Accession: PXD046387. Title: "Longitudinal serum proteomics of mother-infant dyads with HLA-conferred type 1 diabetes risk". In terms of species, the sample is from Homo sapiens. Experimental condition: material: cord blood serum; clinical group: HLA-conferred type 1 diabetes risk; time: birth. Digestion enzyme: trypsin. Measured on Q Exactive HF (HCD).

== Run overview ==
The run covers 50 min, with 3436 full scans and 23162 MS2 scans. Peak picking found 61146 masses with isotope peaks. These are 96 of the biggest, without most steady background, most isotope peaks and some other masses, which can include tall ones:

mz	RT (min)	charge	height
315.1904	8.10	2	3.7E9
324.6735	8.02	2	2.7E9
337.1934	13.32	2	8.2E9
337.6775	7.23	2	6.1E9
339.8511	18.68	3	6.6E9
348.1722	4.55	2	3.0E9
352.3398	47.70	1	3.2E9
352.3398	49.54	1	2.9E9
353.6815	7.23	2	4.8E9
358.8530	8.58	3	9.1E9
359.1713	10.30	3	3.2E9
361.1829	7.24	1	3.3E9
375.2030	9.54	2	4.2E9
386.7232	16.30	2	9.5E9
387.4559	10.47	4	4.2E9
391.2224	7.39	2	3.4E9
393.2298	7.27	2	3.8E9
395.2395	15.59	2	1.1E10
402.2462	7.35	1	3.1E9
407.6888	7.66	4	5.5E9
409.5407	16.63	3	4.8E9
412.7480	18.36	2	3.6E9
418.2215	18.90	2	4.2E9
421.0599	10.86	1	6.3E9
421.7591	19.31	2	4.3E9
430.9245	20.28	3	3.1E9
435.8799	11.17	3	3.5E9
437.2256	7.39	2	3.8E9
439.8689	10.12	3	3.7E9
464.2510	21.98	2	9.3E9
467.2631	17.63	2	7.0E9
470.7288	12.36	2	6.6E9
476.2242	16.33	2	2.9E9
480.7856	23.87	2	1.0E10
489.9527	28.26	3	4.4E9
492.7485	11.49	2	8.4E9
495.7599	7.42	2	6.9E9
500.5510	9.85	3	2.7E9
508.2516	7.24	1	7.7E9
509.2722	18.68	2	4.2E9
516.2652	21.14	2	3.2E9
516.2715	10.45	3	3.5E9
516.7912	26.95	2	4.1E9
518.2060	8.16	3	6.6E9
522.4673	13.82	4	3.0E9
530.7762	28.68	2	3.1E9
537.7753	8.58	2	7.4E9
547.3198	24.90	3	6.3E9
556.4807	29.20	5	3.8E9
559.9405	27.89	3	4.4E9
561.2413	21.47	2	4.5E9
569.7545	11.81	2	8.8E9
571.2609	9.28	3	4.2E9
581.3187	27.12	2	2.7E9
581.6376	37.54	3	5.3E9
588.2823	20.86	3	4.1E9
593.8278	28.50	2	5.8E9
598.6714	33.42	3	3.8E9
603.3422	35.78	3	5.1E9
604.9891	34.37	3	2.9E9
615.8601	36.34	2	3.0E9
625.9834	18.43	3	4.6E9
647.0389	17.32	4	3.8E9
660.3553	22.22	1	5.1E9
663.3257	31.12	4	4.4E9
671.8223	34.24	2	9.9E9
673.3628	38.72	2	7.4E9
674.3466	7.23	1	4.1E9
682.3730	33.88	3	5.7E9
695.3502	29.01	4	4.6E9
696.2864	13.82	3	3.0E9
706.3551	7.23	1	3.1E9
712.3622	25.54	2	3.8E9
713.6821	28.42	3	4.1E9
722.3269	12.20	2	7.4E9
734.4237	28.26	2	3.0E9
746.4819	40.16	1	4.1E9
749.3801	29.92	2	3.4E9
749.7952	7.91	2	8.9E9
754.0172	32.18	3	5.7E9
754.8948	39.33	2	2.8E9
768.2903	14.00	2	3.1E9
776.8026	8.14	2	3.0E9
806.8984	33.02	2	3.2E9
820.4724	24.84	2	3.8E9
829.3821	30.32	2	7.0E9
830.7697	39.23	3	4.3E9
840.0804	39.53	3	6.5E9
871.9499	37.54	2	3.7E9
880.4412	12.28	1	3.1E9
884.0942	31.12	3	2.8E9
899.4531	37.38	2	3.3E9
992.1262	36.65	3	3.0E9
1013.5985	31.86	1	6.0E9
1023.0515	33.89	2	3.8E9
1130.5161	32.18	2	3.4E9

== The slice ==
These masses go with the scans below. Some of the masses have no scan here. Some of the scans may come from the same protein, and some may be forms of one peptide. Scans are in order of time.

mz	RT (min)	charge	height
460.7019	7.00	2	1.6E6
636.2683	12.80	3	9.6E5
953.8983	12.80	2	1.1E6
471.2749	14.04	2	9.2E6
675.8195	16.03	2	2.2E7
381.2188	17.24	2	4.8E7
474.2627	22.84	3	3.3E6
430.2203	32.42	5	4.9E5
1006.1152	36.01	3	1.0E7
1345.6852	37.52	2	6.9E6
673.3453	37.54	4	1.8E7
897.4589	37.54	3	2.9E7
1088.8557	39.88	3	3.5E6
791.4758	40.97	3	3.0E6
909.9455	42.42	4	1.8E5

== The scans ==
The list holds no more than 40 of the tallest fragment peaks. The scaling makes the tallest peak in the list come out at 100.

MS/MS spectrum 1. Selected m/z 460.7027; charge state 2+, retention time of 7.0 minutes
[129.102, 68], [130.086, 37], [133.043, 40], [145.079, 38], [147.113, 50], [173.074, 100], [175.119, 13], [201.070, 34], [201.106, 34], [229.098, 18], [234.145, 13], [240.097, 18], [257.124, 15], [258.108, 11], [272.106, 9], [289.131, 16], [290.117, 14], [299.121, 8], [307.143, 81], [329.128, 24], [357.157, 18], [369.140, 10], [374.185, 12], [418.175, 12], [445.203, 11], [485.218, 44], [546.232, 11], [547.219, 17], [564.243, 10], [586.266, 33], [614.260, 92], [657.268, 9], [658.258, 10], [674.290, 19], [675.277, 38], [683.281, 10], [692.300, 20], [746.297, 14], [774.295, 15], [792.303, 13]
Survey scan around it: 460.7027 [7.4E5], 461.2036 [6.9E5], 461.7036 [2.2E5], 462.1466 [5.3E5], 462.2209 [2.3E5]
Peptide call: no confident match

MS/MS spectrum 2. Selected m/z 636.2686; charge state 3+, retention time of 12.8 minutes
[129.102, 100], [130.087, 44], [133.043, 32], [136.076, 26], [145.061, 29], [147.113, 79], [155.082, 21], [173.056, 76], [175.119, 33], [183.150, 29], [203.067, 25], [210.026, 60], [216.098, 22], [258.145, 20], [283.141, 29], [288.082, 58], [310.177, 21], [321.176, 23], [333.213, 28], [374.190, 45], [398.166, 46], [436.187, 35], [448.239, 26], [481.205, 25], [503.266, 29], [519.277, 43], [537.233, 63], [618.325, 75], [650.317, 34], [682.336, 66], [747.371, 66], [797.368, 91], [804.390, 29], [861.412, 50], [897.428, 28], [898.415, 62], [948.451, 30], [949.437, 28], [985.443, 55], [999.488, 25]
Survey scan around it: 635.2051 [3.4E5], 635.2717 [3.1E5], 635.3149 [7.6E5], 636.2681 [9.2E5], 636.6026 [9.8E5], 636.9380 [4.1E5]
Peptide call: PGQDTC(cam)QGDSGGPLTC(cam)EK
How sure: confident
Other contenders: none
Source protein: Factor VII-activating protease (HABP2, Q14520)
Fragment ions:
[129.102, 100] y1-H2O, [130.087, 44] y1-NH3, [133.043, 32] immonium C(cam), [136.076, 26] unknown, [145.061, 29] unknown, [147.113, 79] y1, [155.082, 21] b2, [173.056, 76] unknown, [175.119, 33] unknown, [183.150, 29] unknown, [203.067, 25] unknown, [210.026, 60] unknown, [216.098, 22] unknown, [258.145, 20] y2-H2O, [283.141, 29] b3, [288.082, 58] unknown, [310.177, 21] unknown, [321.176, 23] unknown, [333.213, 28] unknown, [374.190, 45] y6 2+, [398.166, 46] b4, [436.187, 35] y3, [448.239, 26] unknown, [481.205, 25] b5-H2O, [503.266, 29] unknown, [519.277, 43] unknown, [537.233, 63] y4, [618.325, 75] unknown, [650.317, 34] y5, [682.336, 66] unknown, [747.371, 66] y6, [797.368, 91] unknown, [804.390, 29] y7, [861.412, 50] y8, [897.428, 28] unknown, [898.415, 62] unknown, [948.451, 30] y9, [949.437, 28] unknown, [985.443, 55] unknown, [999.488, 25] unknown

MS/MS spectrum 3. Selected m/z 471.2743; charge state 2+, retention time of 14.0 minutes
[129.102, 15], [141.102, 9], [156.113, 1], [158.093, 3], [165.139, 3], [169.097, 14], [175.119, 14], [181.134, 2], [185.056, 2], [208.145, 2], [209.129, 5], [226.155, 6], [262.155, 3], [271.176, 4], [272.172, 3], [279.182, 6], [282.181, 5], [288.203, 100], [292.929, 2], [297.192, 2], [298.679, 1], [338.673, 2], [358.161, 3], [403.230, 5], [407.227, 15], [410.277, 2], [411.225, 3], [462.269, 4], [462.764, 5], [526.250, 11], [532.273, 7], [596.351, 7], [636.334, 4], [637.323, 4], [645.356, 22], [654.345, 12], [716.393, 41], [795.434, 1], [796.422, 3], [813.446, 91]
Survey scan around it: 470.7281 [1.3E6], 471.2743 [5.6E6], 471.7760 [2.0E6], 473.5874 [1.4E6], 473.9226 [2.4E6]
Peptide call: KPALEDLR
How sure: confident
Other contenders: none
Source protein: Apolipoprotein A-I (APOA1, P02647)
Fragment ions:
[129.102, 15] unknown, [141.102, 9] internal-PA-CO, [156.113, 1] unknown, [158.093, 3] y1-NH3, [165.139, 3] unknown, [169.097, 14] internal-PA, [175.119, 14] y1, [181.134, 2] unknown, [185.056, 2] unknown, [208.145, 2] b2-H2O, [209.129, 5] b2-NH3, [226.155, 6] b2, [262.155, 3] unknown, [271.176, 4] y2-NH3, [272.172, 3] unknown, [279.182, 6] b3-H2O, [282.181, 5] internal-PAL, [288.203, 100] y2, [292.929, 2] unknown, [297.192, 2] b3, [298.679, 1] unknown, [338.673, 2] unknown, [358.161, 3] internal-LED, [403.230, 5] y3, [407.227, 15] y7 2+, [410.277, 2] b4, [411.225, 3] internal-PALE, [462.269, 4] precursor-H2O 2+, [462.764, 5] precursor-NH3 2+, [526.250, 11] internal-PALED, [532.273, 7] y4, [596.351, 7] unknown, [636.334, 4] b6-H2O, [637.323, 4] b6-NH3, [645.356, 22] y5, [654.345, 12] b6, [716.393, 41] y6, [795.434, 1] y7-H2O, [796.422, 3] y7-NH3, [813.446, 91] y7

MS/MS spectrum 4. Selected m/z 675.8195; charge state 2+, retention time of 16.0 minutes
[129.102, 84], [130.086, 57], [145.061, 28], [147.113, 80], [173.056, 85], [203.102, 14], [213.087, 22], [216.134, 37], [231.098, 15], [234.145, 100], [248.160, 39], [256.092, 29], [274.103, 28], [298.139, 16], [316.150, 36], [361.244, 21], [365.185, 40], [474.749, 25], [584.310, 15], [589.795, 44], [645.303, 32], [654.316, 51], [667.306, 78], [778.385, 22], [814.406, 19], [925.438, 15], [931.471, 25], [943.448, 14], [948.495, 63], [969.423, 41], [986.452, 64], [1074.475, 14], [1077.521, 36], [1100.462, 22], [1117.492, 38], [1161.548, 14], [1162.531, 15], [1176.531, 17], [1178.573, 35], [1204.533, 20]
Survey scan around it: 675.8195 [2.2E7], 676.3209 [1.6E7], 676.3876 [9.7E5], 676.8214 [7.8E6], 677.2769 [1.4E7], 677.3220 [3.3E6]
Peptide call: (carb)-ETEGLRQEMSK
How sure: probable
Other contenders: none
Source protein: Apolipoprotein A-I (APOA1, P02647)
Fragment ions:
[129.102, 84] y1-H2O, [130.086, 57] y1-NH3, [145.061, 28] a1, [147.113, 80] y1, [173.056, 85] b1, [203.102, 14] internal-TE-CO, [213.087, 22] internal-TE-H2O, [216.134, 37] y2-H2O, [231.098, 15] internal-TE, [234.145, 100] y2, [248.160, 39] unknown, [256.092, 29] b2-H2O, [274.103, 28] b2, [298.139, 16] unknown, [316.150, 36] unknown, [361.244, 21] unknown, [365.185, 40] y3, [474.749, 25] y8 2+, [584.310, 15] unknown, [589.795, 44] y10 2+, [645.303, 32] unknown, [654.316, 51] unknown, [667.306, 78] precursor-NH3 2+, [778.385, 22] y6, [814.406, 19] unknown, [925.438, 15] unknown, [931.471, 25] y8-NH3, [943.448, 14] unknown, [948.495, 63] y8, [969.423, 41] b8-NH3, [986.452, 64] b8, [1074.475, 14] unknown, [1077.521, 36] unknown, [1100.462, 22] b9-NH3, [1117.492, 38] b9, [1161.548, 14] y10-NH3, [1162.531, 15] unknown, [1176.531, 17] a10, [1178.573, 35] y10, [1204.533, 20] b10

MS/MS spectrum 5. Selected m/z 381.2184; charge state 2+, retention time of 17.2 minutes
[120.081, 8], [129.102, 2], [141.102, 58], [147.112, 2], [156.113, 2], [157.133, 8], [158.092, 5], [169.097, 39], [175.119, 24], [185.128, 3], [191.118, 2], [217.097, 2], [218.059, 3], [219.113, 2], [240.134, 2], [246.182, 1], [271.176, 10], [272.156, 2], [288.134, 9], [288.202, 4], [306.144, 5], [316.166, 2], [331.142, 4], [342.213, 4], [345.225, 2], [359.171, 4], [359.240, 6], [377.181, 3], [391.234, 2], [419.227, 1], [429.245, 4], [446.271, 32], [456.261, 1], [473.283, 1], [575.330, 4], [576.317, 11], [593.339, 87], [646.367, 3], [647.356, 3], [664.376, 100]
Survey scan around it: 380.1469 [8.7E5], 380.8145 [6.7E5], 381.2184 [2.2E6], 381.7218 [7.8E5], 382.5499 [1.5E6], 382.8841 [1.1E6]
Peptide call: PAFSAIR
How sure: confident
Other contenders: none
Source protein: Complement C1q subcomponent subunit A (C1QA, P02745)
Fragment ions:
[120.081, 8] immonium F, [129.102, 2] unknown, [141.102, 58] a2, [147.112, 2] unknown, [156.113, 2] unknown, [157.133, 8] internal-AI-CO, [158.092, 5] y1-NH3, [169.097, 39] b2, [175.119, 24] y1, [185.128, 3] internal-AI, [191.118, 2] internal-AF-CO, [217.097, 2] unknown, [218.059, 3] unknown, [219.113, 2] internal-AF, [240.134, 2] unknown, [246.182, 1] unknown, [271.176, 10] y2-NH3, [272.156, 2] unknown, [288.134, 9] internal-AFS-H2O, [288.202, 4] y2, [306.144, 5] internal-AFS, [316.166, 2] b3, [331.142, 4] unknown, [342.213, 4] y3-NH3, [345.225, 2] unknown, [359.171, 4] unknown, [359.240, 6] y3, [377.181, 3] internal-AFSA, [391.234, 2] unknown, [419.227, 1] internal-FSAI, [429.245, 4] y4-NH3, [446.271, 32] y4, [456.261, 1] unknown, [473.283, 1] unknown, [575.330, 4] y5-H2O, [576.317, 11] y5-NH3, [593.339, 87] y5, [646.367, 3] y6-H2O, [647.356, 3] y6-NH3, [664.376, 100] y6

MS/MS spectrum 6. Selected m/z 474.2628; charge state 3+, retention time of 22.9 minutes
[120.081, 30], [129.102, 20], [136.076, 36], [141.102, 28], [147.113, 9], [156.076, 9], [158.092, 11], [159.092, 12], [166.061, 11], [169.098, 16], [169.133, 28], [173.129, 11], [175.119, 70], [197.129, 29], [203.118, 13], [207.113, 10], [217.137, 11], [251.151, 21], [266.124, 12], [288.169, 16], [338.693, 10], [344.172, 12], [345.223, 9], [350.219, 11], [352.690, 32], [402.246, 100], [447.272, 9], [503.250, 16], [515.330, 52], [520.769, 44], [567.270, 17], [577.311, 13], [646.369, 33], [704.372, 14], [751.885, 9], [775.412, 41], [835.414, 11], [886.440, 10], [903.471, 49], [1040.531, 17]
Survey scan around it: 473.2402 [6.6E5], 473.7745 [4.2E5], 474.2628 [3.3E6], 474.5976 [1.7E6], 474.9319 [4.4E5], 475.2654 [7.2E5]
Peptide call: APVIHQEMIGGLR
How sure: confident
Other contenders: none
Source protein: Complement C3 (C3, P01024)
Fragment ions:
[120.081, 30] unknown, [129.102, 20] unknown, [136.076, 36] unknown, [141.102, 28] a2, [147.113, 9] unknown, [156.076, 9] unknown, [158.092, 11] y1-NH3, [159.092, 12] unknown, [166.061, 11] unknown, [169.098, 16] b2, [169.133, 28] internal-PV-CO, [173.129, 11] unknown, [175.119, 70] y1, [197.129, 29] internal-PV, [203.118, 13] unknown, [207.113, 10] unknown, [217.137, 11] unknown, [251.151, 21] internal-IH, [266.124, 12] internal-HQ, [288.169, 16] unknown, [338.693, 10] unknown, [344.172, 12] unknown, [345.223, 9] y3, [350.219, 11] internal-VIH, [352.690, 32] unknown, [402.246, 100] y4, [447.272, 9] internal-PVIH, [503.250, 16] unknown, [515.330, 52] y5, [520.769, 44] y9 2+, [567.270, 17] unknown, [577.311, 13] y10 2+, [646.369, 33] b6, [704.372, 14] internal-PVIHQE, [751.885, 9] unknown, [775.412, 41] b7, [835.414, 11] unknown, [886.440, 10] y8-NH3, [903.471, 49] y8, [1040.531, 17] y9

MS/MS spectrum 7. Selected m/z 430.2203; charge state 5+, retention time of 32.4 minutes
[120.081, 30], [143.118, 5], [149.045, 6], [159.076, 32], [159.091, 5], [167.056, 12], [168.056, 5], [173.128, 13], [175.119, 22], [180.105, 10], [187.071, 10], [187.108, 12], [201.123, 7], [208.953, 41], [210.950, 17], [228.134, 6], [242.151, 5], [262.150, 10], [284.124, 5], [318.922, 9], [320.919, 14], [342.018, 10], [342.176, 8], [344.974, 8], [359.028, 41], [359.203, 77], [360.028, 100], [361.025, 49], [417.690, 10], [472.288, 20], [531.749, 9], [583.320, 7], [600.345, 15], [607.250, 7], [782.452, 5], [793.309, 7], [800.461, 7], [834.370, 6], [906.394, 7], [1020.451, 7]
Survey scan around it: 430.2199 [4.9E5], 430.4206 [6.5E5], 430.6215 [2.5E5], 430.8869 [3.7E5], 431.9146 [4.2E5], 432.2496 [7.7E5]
Peptide call: DAPDHQELNLDVSLQLPSR
How sure: confident
Other contenders: none
Source protein: Complement C3 (C3, P01024)
Fragment ions:
[120.081, 30] unknown, [143.118, 5] unknown, [149.045, 6] unknown, [159.076, 32] a2, [159.091, 5] unknown, [167.056, 12] unknown, [168.056, 5] unknown, [173.128, 13] unknown, [175.119, 22] y1, [180.105, 10] y3 2+, [187.071, 10] b2, [187.108, 12] unknown, [201.123, 7] unknown, [208.953, 41] unknown, [210.950, 17] unknown, [228.134, 6] y4-NH3 2+, [242.151, 5] unknown, [262.150, 10] y2, [284.124, 5] b3, [318.922, 9] unknown, [320.919, 14] unknown, [342.018, 10] unknown, [342.176, 8] y3-NH3, [344.974, 8] unknown, [359.028, 41] unknown, [359.203, 77] y3, [360.028, 100] unknown, [361.025, 49] unknown, [417.690, 10] unknown, [472.288, 20] y4, [531.749, 9] unknown, [583.320, 7] y5-NH3, [600.345, 15] y5, [607.250, 7] internal-PDHQE, [782.452, 5] y7-H2O, [793.309, 7] b7, [800.461, 7] y7, [834.370, 6] unknown, [906.394, 7] b8, [1020.451, 7] unknown

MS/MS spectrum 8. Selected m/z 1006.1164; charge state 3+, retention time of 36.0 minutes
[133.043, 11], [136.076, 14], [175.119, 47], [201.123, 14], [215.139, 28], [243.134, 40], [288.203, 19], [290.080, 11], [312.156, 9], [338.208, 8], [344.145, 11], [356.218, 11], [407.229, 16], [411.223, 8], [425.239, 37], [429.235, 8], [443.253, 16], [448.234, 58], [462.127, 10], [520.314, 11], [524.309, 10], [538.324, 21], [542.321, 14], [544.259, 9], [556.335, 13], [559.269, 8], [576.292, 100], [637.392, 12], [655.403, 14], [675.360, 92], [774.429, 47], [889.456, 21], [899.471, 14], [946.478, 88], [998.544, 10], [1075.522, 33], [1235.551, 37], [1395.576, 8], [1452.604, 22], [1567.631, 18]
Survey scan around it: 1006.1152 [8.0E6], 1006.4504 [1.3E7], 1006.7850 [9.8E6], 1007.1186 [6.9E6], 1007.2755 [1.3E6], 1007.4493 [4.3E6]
Peptide call: ELISLVEDVSSNYDGC(cam)C(cam)EGDVVQC(cam)IR
How sure: confident
Other contenders: none
Source protein: Afamin (AFM, P43652)
Fragment ions:
[133.043, 11] immonium C(cam), [136.076, 14] immonium Y, [175.119, 47] y1, [201.123, 14] internal-IS, [215.139, 28] a2, [243.134, 40] b2, [288.203, 19] y2, [290.080, 11] internal-C(cam)E, [312.156, 9] unknown, [338.208, 8] b3-H2O, [344.145, 11] internal-VED, [356.218, 11] b3, [407.229, 16] unknown, [411.223, 8] unknown, [425.239, 37] b4-H2O, [429.235, 8] internal-SLVE, [443.253, 16] b4, [448.234, 58] y3, [462.127, 10] internal-C(cam)EGD, [520.314, 11] unknown, [524.309, 10] unknown, [538.324, 21] b5-H2O, [542.321, 14] unknown, [544.259, 9] unknown, [556.335, 13] b5, [559.269, 8] y4-NH3, [576.292, 100] y4, [637.392, 12] b6-H2O, [655.403, 14] b6, [675.360, 92] y5, [774.429, 47] y6, [889.456, 21] y7, [899.471, 14] b8, [946.478, 88] y8, [998.544, 10] b9, [1075.522, 33] y9, [1235.551, 37] y10, [1395.576, 8] y11, [1452.604, 22] y12, [1567.631, 18] y13

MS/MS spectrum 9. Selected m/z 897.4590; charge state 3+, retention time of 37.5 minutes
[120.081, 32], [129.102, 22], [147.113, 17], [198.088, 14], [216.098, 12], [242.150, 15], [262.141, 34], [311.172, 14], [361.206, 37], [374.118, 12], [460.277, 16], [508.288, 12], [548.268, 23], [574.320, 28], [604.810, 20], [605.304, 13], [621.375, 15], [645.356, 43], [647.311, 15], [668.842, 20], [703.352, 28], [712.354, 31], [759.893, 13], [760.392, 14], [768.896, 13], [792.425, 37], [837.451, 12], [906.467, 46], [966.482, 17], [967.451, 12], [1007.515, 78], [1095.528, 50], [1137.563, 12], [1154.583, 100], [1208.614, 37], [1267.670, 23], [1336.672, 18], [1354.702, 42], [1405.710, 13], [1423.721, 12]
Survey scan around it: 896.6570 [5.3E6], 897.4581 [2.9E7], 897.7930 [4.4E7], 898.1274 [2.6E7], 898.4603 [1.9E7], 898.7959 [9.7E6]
Peptide call: LKHELTDEELQSLFTNFANVVDK
How sure: confident
Other contenders: none
Source protein: Afamin (AFM, P43652)
Fragment ions:
[120.081, 32] immonium F, [129.102, 22] y1-H2O, [147.113, 17] y1, [198.088, 14] internal-QS-H2O, [216.098, 12] internal-QS, [242.150, 15] internal-LQ, [262.141, 34] y2, [311.172, 14] unknown, [361.206, 37] y3, [374.118, 12] internal-DEE, [460.277, 16] y4, [508.288, 12] b4, [548.268, 23] b9 2+, [574.320, 28] y5, [604.810, 20] b10 2+, [605.304, 13] unknown, [621.375, 15] b5, [645.356, 43] y6, [647.311, 15] unknown, [668.842, 20] b11 2+, [703.352, 28] b12-H2O 2+, [712.354, 31] b12 2+, [759.893, 13] b13-H2O 2+, [760.392, 14] b13-NH3 2+, [768.896, 13] b13 2+, [792.425, 37] y7, [837.451, 12] b7, [906.467, 46] y8, [966.482, 17] b8, [967.451, 12] unknown, [1007.515, 78] y9, [1095.528, 50] b9, [1137.563, 12] y10-NH3, [1154.583, 100] y10, [1208.614, 37] b10, [1267.670, 23] y11, [1336.672, 18] b11, [1354.702, 42] y12, [1405.710, 13] b12-H2O, [1423.721, 12] b12

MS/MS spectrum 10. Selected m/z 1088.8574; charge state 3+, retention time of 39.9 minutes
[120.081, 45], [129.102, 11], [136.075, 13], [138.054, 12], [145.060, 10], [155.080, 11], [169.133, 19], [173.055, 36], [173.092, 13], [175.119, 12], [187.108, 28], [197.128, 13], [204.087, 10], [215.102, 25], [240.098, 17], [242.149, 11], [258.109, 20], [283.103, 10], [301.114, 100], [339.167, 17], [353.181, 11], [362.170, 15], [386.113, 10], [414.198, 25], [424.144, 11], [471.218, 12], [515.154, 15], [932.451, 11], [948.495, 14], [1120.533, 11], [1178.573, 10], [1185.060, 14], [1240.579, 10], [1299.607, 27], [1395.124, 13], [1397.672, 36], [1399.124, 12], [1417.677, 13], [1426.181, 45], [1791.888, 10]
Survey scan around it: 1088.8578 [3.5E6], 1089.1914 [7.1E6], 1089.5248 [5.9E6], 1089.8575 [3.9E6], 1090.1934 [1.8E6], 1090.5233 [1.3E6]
Peptide call: (carb)-EQLGPVTQEFWDNLEKETEGLRQEMSK
How sure: possible
Other contenders: none
Source protein: Apolipoprotein A-I (APOA1, P02647), if the peptide is right
Fragment ions:
[120.081, 45] immonium F, [129.102, 11] y1-H2O, [136.075, 13] unknown, [138.054, 12] unknown, [145.060, 10] a1, [155.080, 11] internal-GP, [169.133, 19] internal-PV-CO, [173.055, 36] b1, [173.092, 13] unknown, [175.119, 12] unknown, [187.108, 28] unknown, [197.128, 13] internal-PV, [204.087, 10] unknown, [215.102, 25] unknown, [240.098, 17] internal-QE-H2O, [242.149, 11] internal-QL, [258.109, 20] internal-QE, [283.103, 10] b2-H2O, [301.114, 100] b2, [339.167, 17] unknown, [353.181, 11] unknown, [362.170, 15] unknown, [386.113, 10] unknown, [414.198, 25] b3, [424.144, 11] unknown, [471.218, 12] b4, [515.154, 15] unknown, [932.451, 11] unknown, [948.495, 14] y8, [1120.533, 11] y18 2+, [1178.573, 10] y10, [1185.060, 14] y19 2+, [1240.579, 10] y20-NH3 2+, [1299.607, 27] y21 2+, [1395.124, 13] unknown, [1397.672, 36] y23 2+, [1399.124, 12] unknown, [1417.677, 13] y24-NH3 2+, [1426.181, 45] y24 2+, [1791.888, 10] y15

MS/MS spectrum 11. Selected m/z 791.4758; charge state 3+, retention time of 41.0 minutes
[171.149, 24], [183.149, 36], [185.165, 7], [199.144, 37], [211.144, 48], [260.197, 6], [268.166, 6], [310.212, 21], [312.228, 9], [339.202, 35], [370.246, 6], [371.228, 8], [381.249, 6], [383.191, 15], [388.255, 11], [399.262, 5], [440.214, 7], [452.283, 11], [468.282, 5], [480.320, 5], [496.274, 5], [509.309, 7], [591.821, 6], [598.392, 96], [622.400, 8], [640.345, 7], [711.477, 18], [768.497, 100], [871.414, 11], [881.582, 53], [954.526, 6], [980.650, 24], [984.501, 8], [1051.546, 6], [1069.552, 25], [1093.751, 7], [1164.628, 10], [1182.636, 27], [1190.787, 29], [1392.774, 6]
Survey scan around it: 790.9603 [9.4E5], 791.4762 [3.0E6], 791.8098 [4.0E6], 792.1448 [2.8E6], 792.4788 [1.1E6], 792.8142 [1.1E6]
Peptide call: VVLSSGSGPGLDLPLVLGLPLQLK
How sure: confident
Other contenders: none
Source protein: Sex hormone-binding globulin (SHBG, P04278)
Fragment ions:
[171.149, 24] a2, [183.149, 36] internal-LP-CO, [185.165, 7] unknown, [199.144, 37] b2, [211.144, 48] internal-LP, [260.197, 6] y2, [268.166, 6] internal-PGL, [310.212, 21] internal-PLV, [312.228, 9] b3, [339.202, 35] internal-PLQ, [370.246, 6] y3-H2O, [371.228, 8] y3-NH3, [381.249, 6] b4-H2O, [383.191, 15] internal-PGLD, [388.255, 11] y3, [399.262, 5] b4, [440.214, 7] unknown, [452.283, 11] unknown, [468.282, 5] b5-H2O, [480.320, 5] internal-PLVLG, [496.274, 5] internal-PGLDL, [509.309, 7] unknown, [591.821, 6] unknown, [598.392, 96] y5, [622.400, 8] unknown, [640.345, 7] unknown, [711.477, 18] y6, [768.497, 100] y7, [871.414, 11] unknown, [881.582, 53] y8, [954.526, 6] b11, [980.650, 24] y9, [984.501, 8] unknown, [1051.546, 6] b12-H2O, [1069.552, 25] b12, [1093.751, 7] unknown, [1164.628, 10] b13-H2O, [1182.636, 27] b13, [1190.787, 29] y11, [1392.774, 6] b15

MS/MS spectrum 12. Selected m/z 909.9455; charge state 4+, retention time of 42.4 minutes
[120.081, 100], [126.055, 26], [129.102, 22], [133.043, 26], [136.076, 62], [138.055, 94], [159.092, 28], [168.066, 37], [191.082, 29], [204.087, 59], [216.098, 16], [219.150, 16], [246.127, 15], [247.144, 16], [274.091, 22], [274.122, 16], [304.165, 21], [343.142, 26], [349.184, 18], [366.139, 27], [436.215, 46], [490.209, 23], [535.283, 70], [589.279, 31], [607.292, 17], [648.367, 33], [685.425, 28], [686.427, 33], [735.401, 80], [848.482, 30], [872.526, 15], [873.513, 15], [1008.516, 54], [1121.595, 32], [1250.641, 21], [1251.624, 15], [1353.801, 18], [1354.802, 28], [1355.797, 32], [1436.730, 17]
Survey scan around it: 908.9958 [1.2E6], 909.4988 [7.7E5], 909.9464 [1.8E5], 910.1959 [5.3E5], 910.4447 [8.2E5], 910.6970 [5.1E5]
Peptide call: FVC(cam)TVPGYYYFTFQVLSQWEIC(cam)LSIVSSSR
How sure: probable
Other contenders: none
Source protein: Complement C1q subcomponent subunit A (C1QA, P02745)
Fragment ions:
[120.081, 100] immonium F, [126.055, 26] unknown, [129.102, 22] unknown, [133.043, 26] immonium C(cam), [136.076, 62] immonium Y, [138.055, 94] unknown, [159.092, 28] immonium W, [168.066, 37] unknown, [191.082, 29] unknown, [204.087, 59] unknown, [216.098, 16] internal-SQ, [219.150, 16] a2, [246.127, 15] internal-IC(cam)-CO, [247.144, 16] b2, [274.091, 22] unknown, [274.122, 16] internal-IC(cam), [304.165, 21] unknown, [343.142, 26] unknown, [349.184, 18] y3, [366.139, 27] unknown, [436.215, 46] y4, [490.209, 23] b4-H2O, [535.283, 70] y5, [589.279, 31] b5-H2O, [607.292, 17] b5, [648.367, 33] y6, [685.425, 28] unknown, [686.427, 33] unknown, [735.401, 80] y7, [848.482, 30] y8, [872.526, 15] unknown, [873.513, 15] unknown, [1008.516, 54] y9, [1121.595, 32] y10, [1250.641, 21] y11, [1251.624, 15] unknown, [1353.801, 18] unknown, [1354.802, 28] unknown, [1355.797, 32] unknown, [1436.730, 17] y12

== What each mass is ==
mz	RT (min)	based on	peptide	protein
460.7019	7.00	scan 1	unknown	-
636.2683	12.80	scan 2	PGQDTC(cam)QGDSGGPLTC(cam)EK	HABP2
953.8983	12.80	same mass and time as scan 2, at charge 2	PGQDTC(cam)QGDSGGPLTC(cam)EK	HABP2
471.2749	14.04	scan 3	KPALEDLR	APOA1
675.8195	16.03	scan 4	(carb)-ETEGLRQEMSK	APOA1
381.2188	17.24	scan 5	PAFSAIR	C1QA
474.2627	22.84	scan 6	APVIHQEMIGGLR	C3
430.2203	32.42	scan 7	DAPDHQELNLDVSLQLPSR	C3
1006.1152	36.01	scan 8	ELISLVEDVSSNYDGC(cam)C(cam)EGDVVQC(cam)IR	AFM
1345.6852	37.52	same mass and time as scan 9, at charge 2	LKHELTDEELQSLFTNFANVVDK	AFM
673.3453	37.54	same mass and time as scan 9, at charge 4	LKHELTDEELQSLFTNFANVVDK	AFM
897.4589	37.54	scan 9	LKHELTDEELQSLFTNFANVVDK	AFM
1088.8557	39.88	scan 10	(carb)-EQLGPVTQEFWDNLEKETEGLRQEMSK (only a guess)	APOA1, if the peptide is right
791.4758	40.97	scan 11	VVLSSGSGPGLDLPLVLGLPLQLK	SHBG
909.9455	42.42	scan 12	FVC(cam)TVPGYYYFTFQVLSQWEIC(cam)LSIVSSSR	C1QA

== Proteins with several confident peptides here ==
- Scans 3 and 4: 2 peptides of Apolipoprotein A-I (APOA1, P02647). These scans cover residues 102-112 and 232-239 of its 267 residues. Scan 10 may belong here too.
- Scans 5 and 12: 2 peptides of Complement C1q subcomponent subunit A (C1QA, P02745). These scans cover residues 115-121 and 151-180 of its 245 residues.
- Scans 6 and 7: 2 peptides of Complement C3 (C3, P01024). These scans cover residues 1122-1134 and 1285-1303 of its 1663 residues.
- Scans 8 and 9: 2 peptides of Afamin (AFM, P43652). These scans cover residues 254-279 and 557-579 of its 599 residues.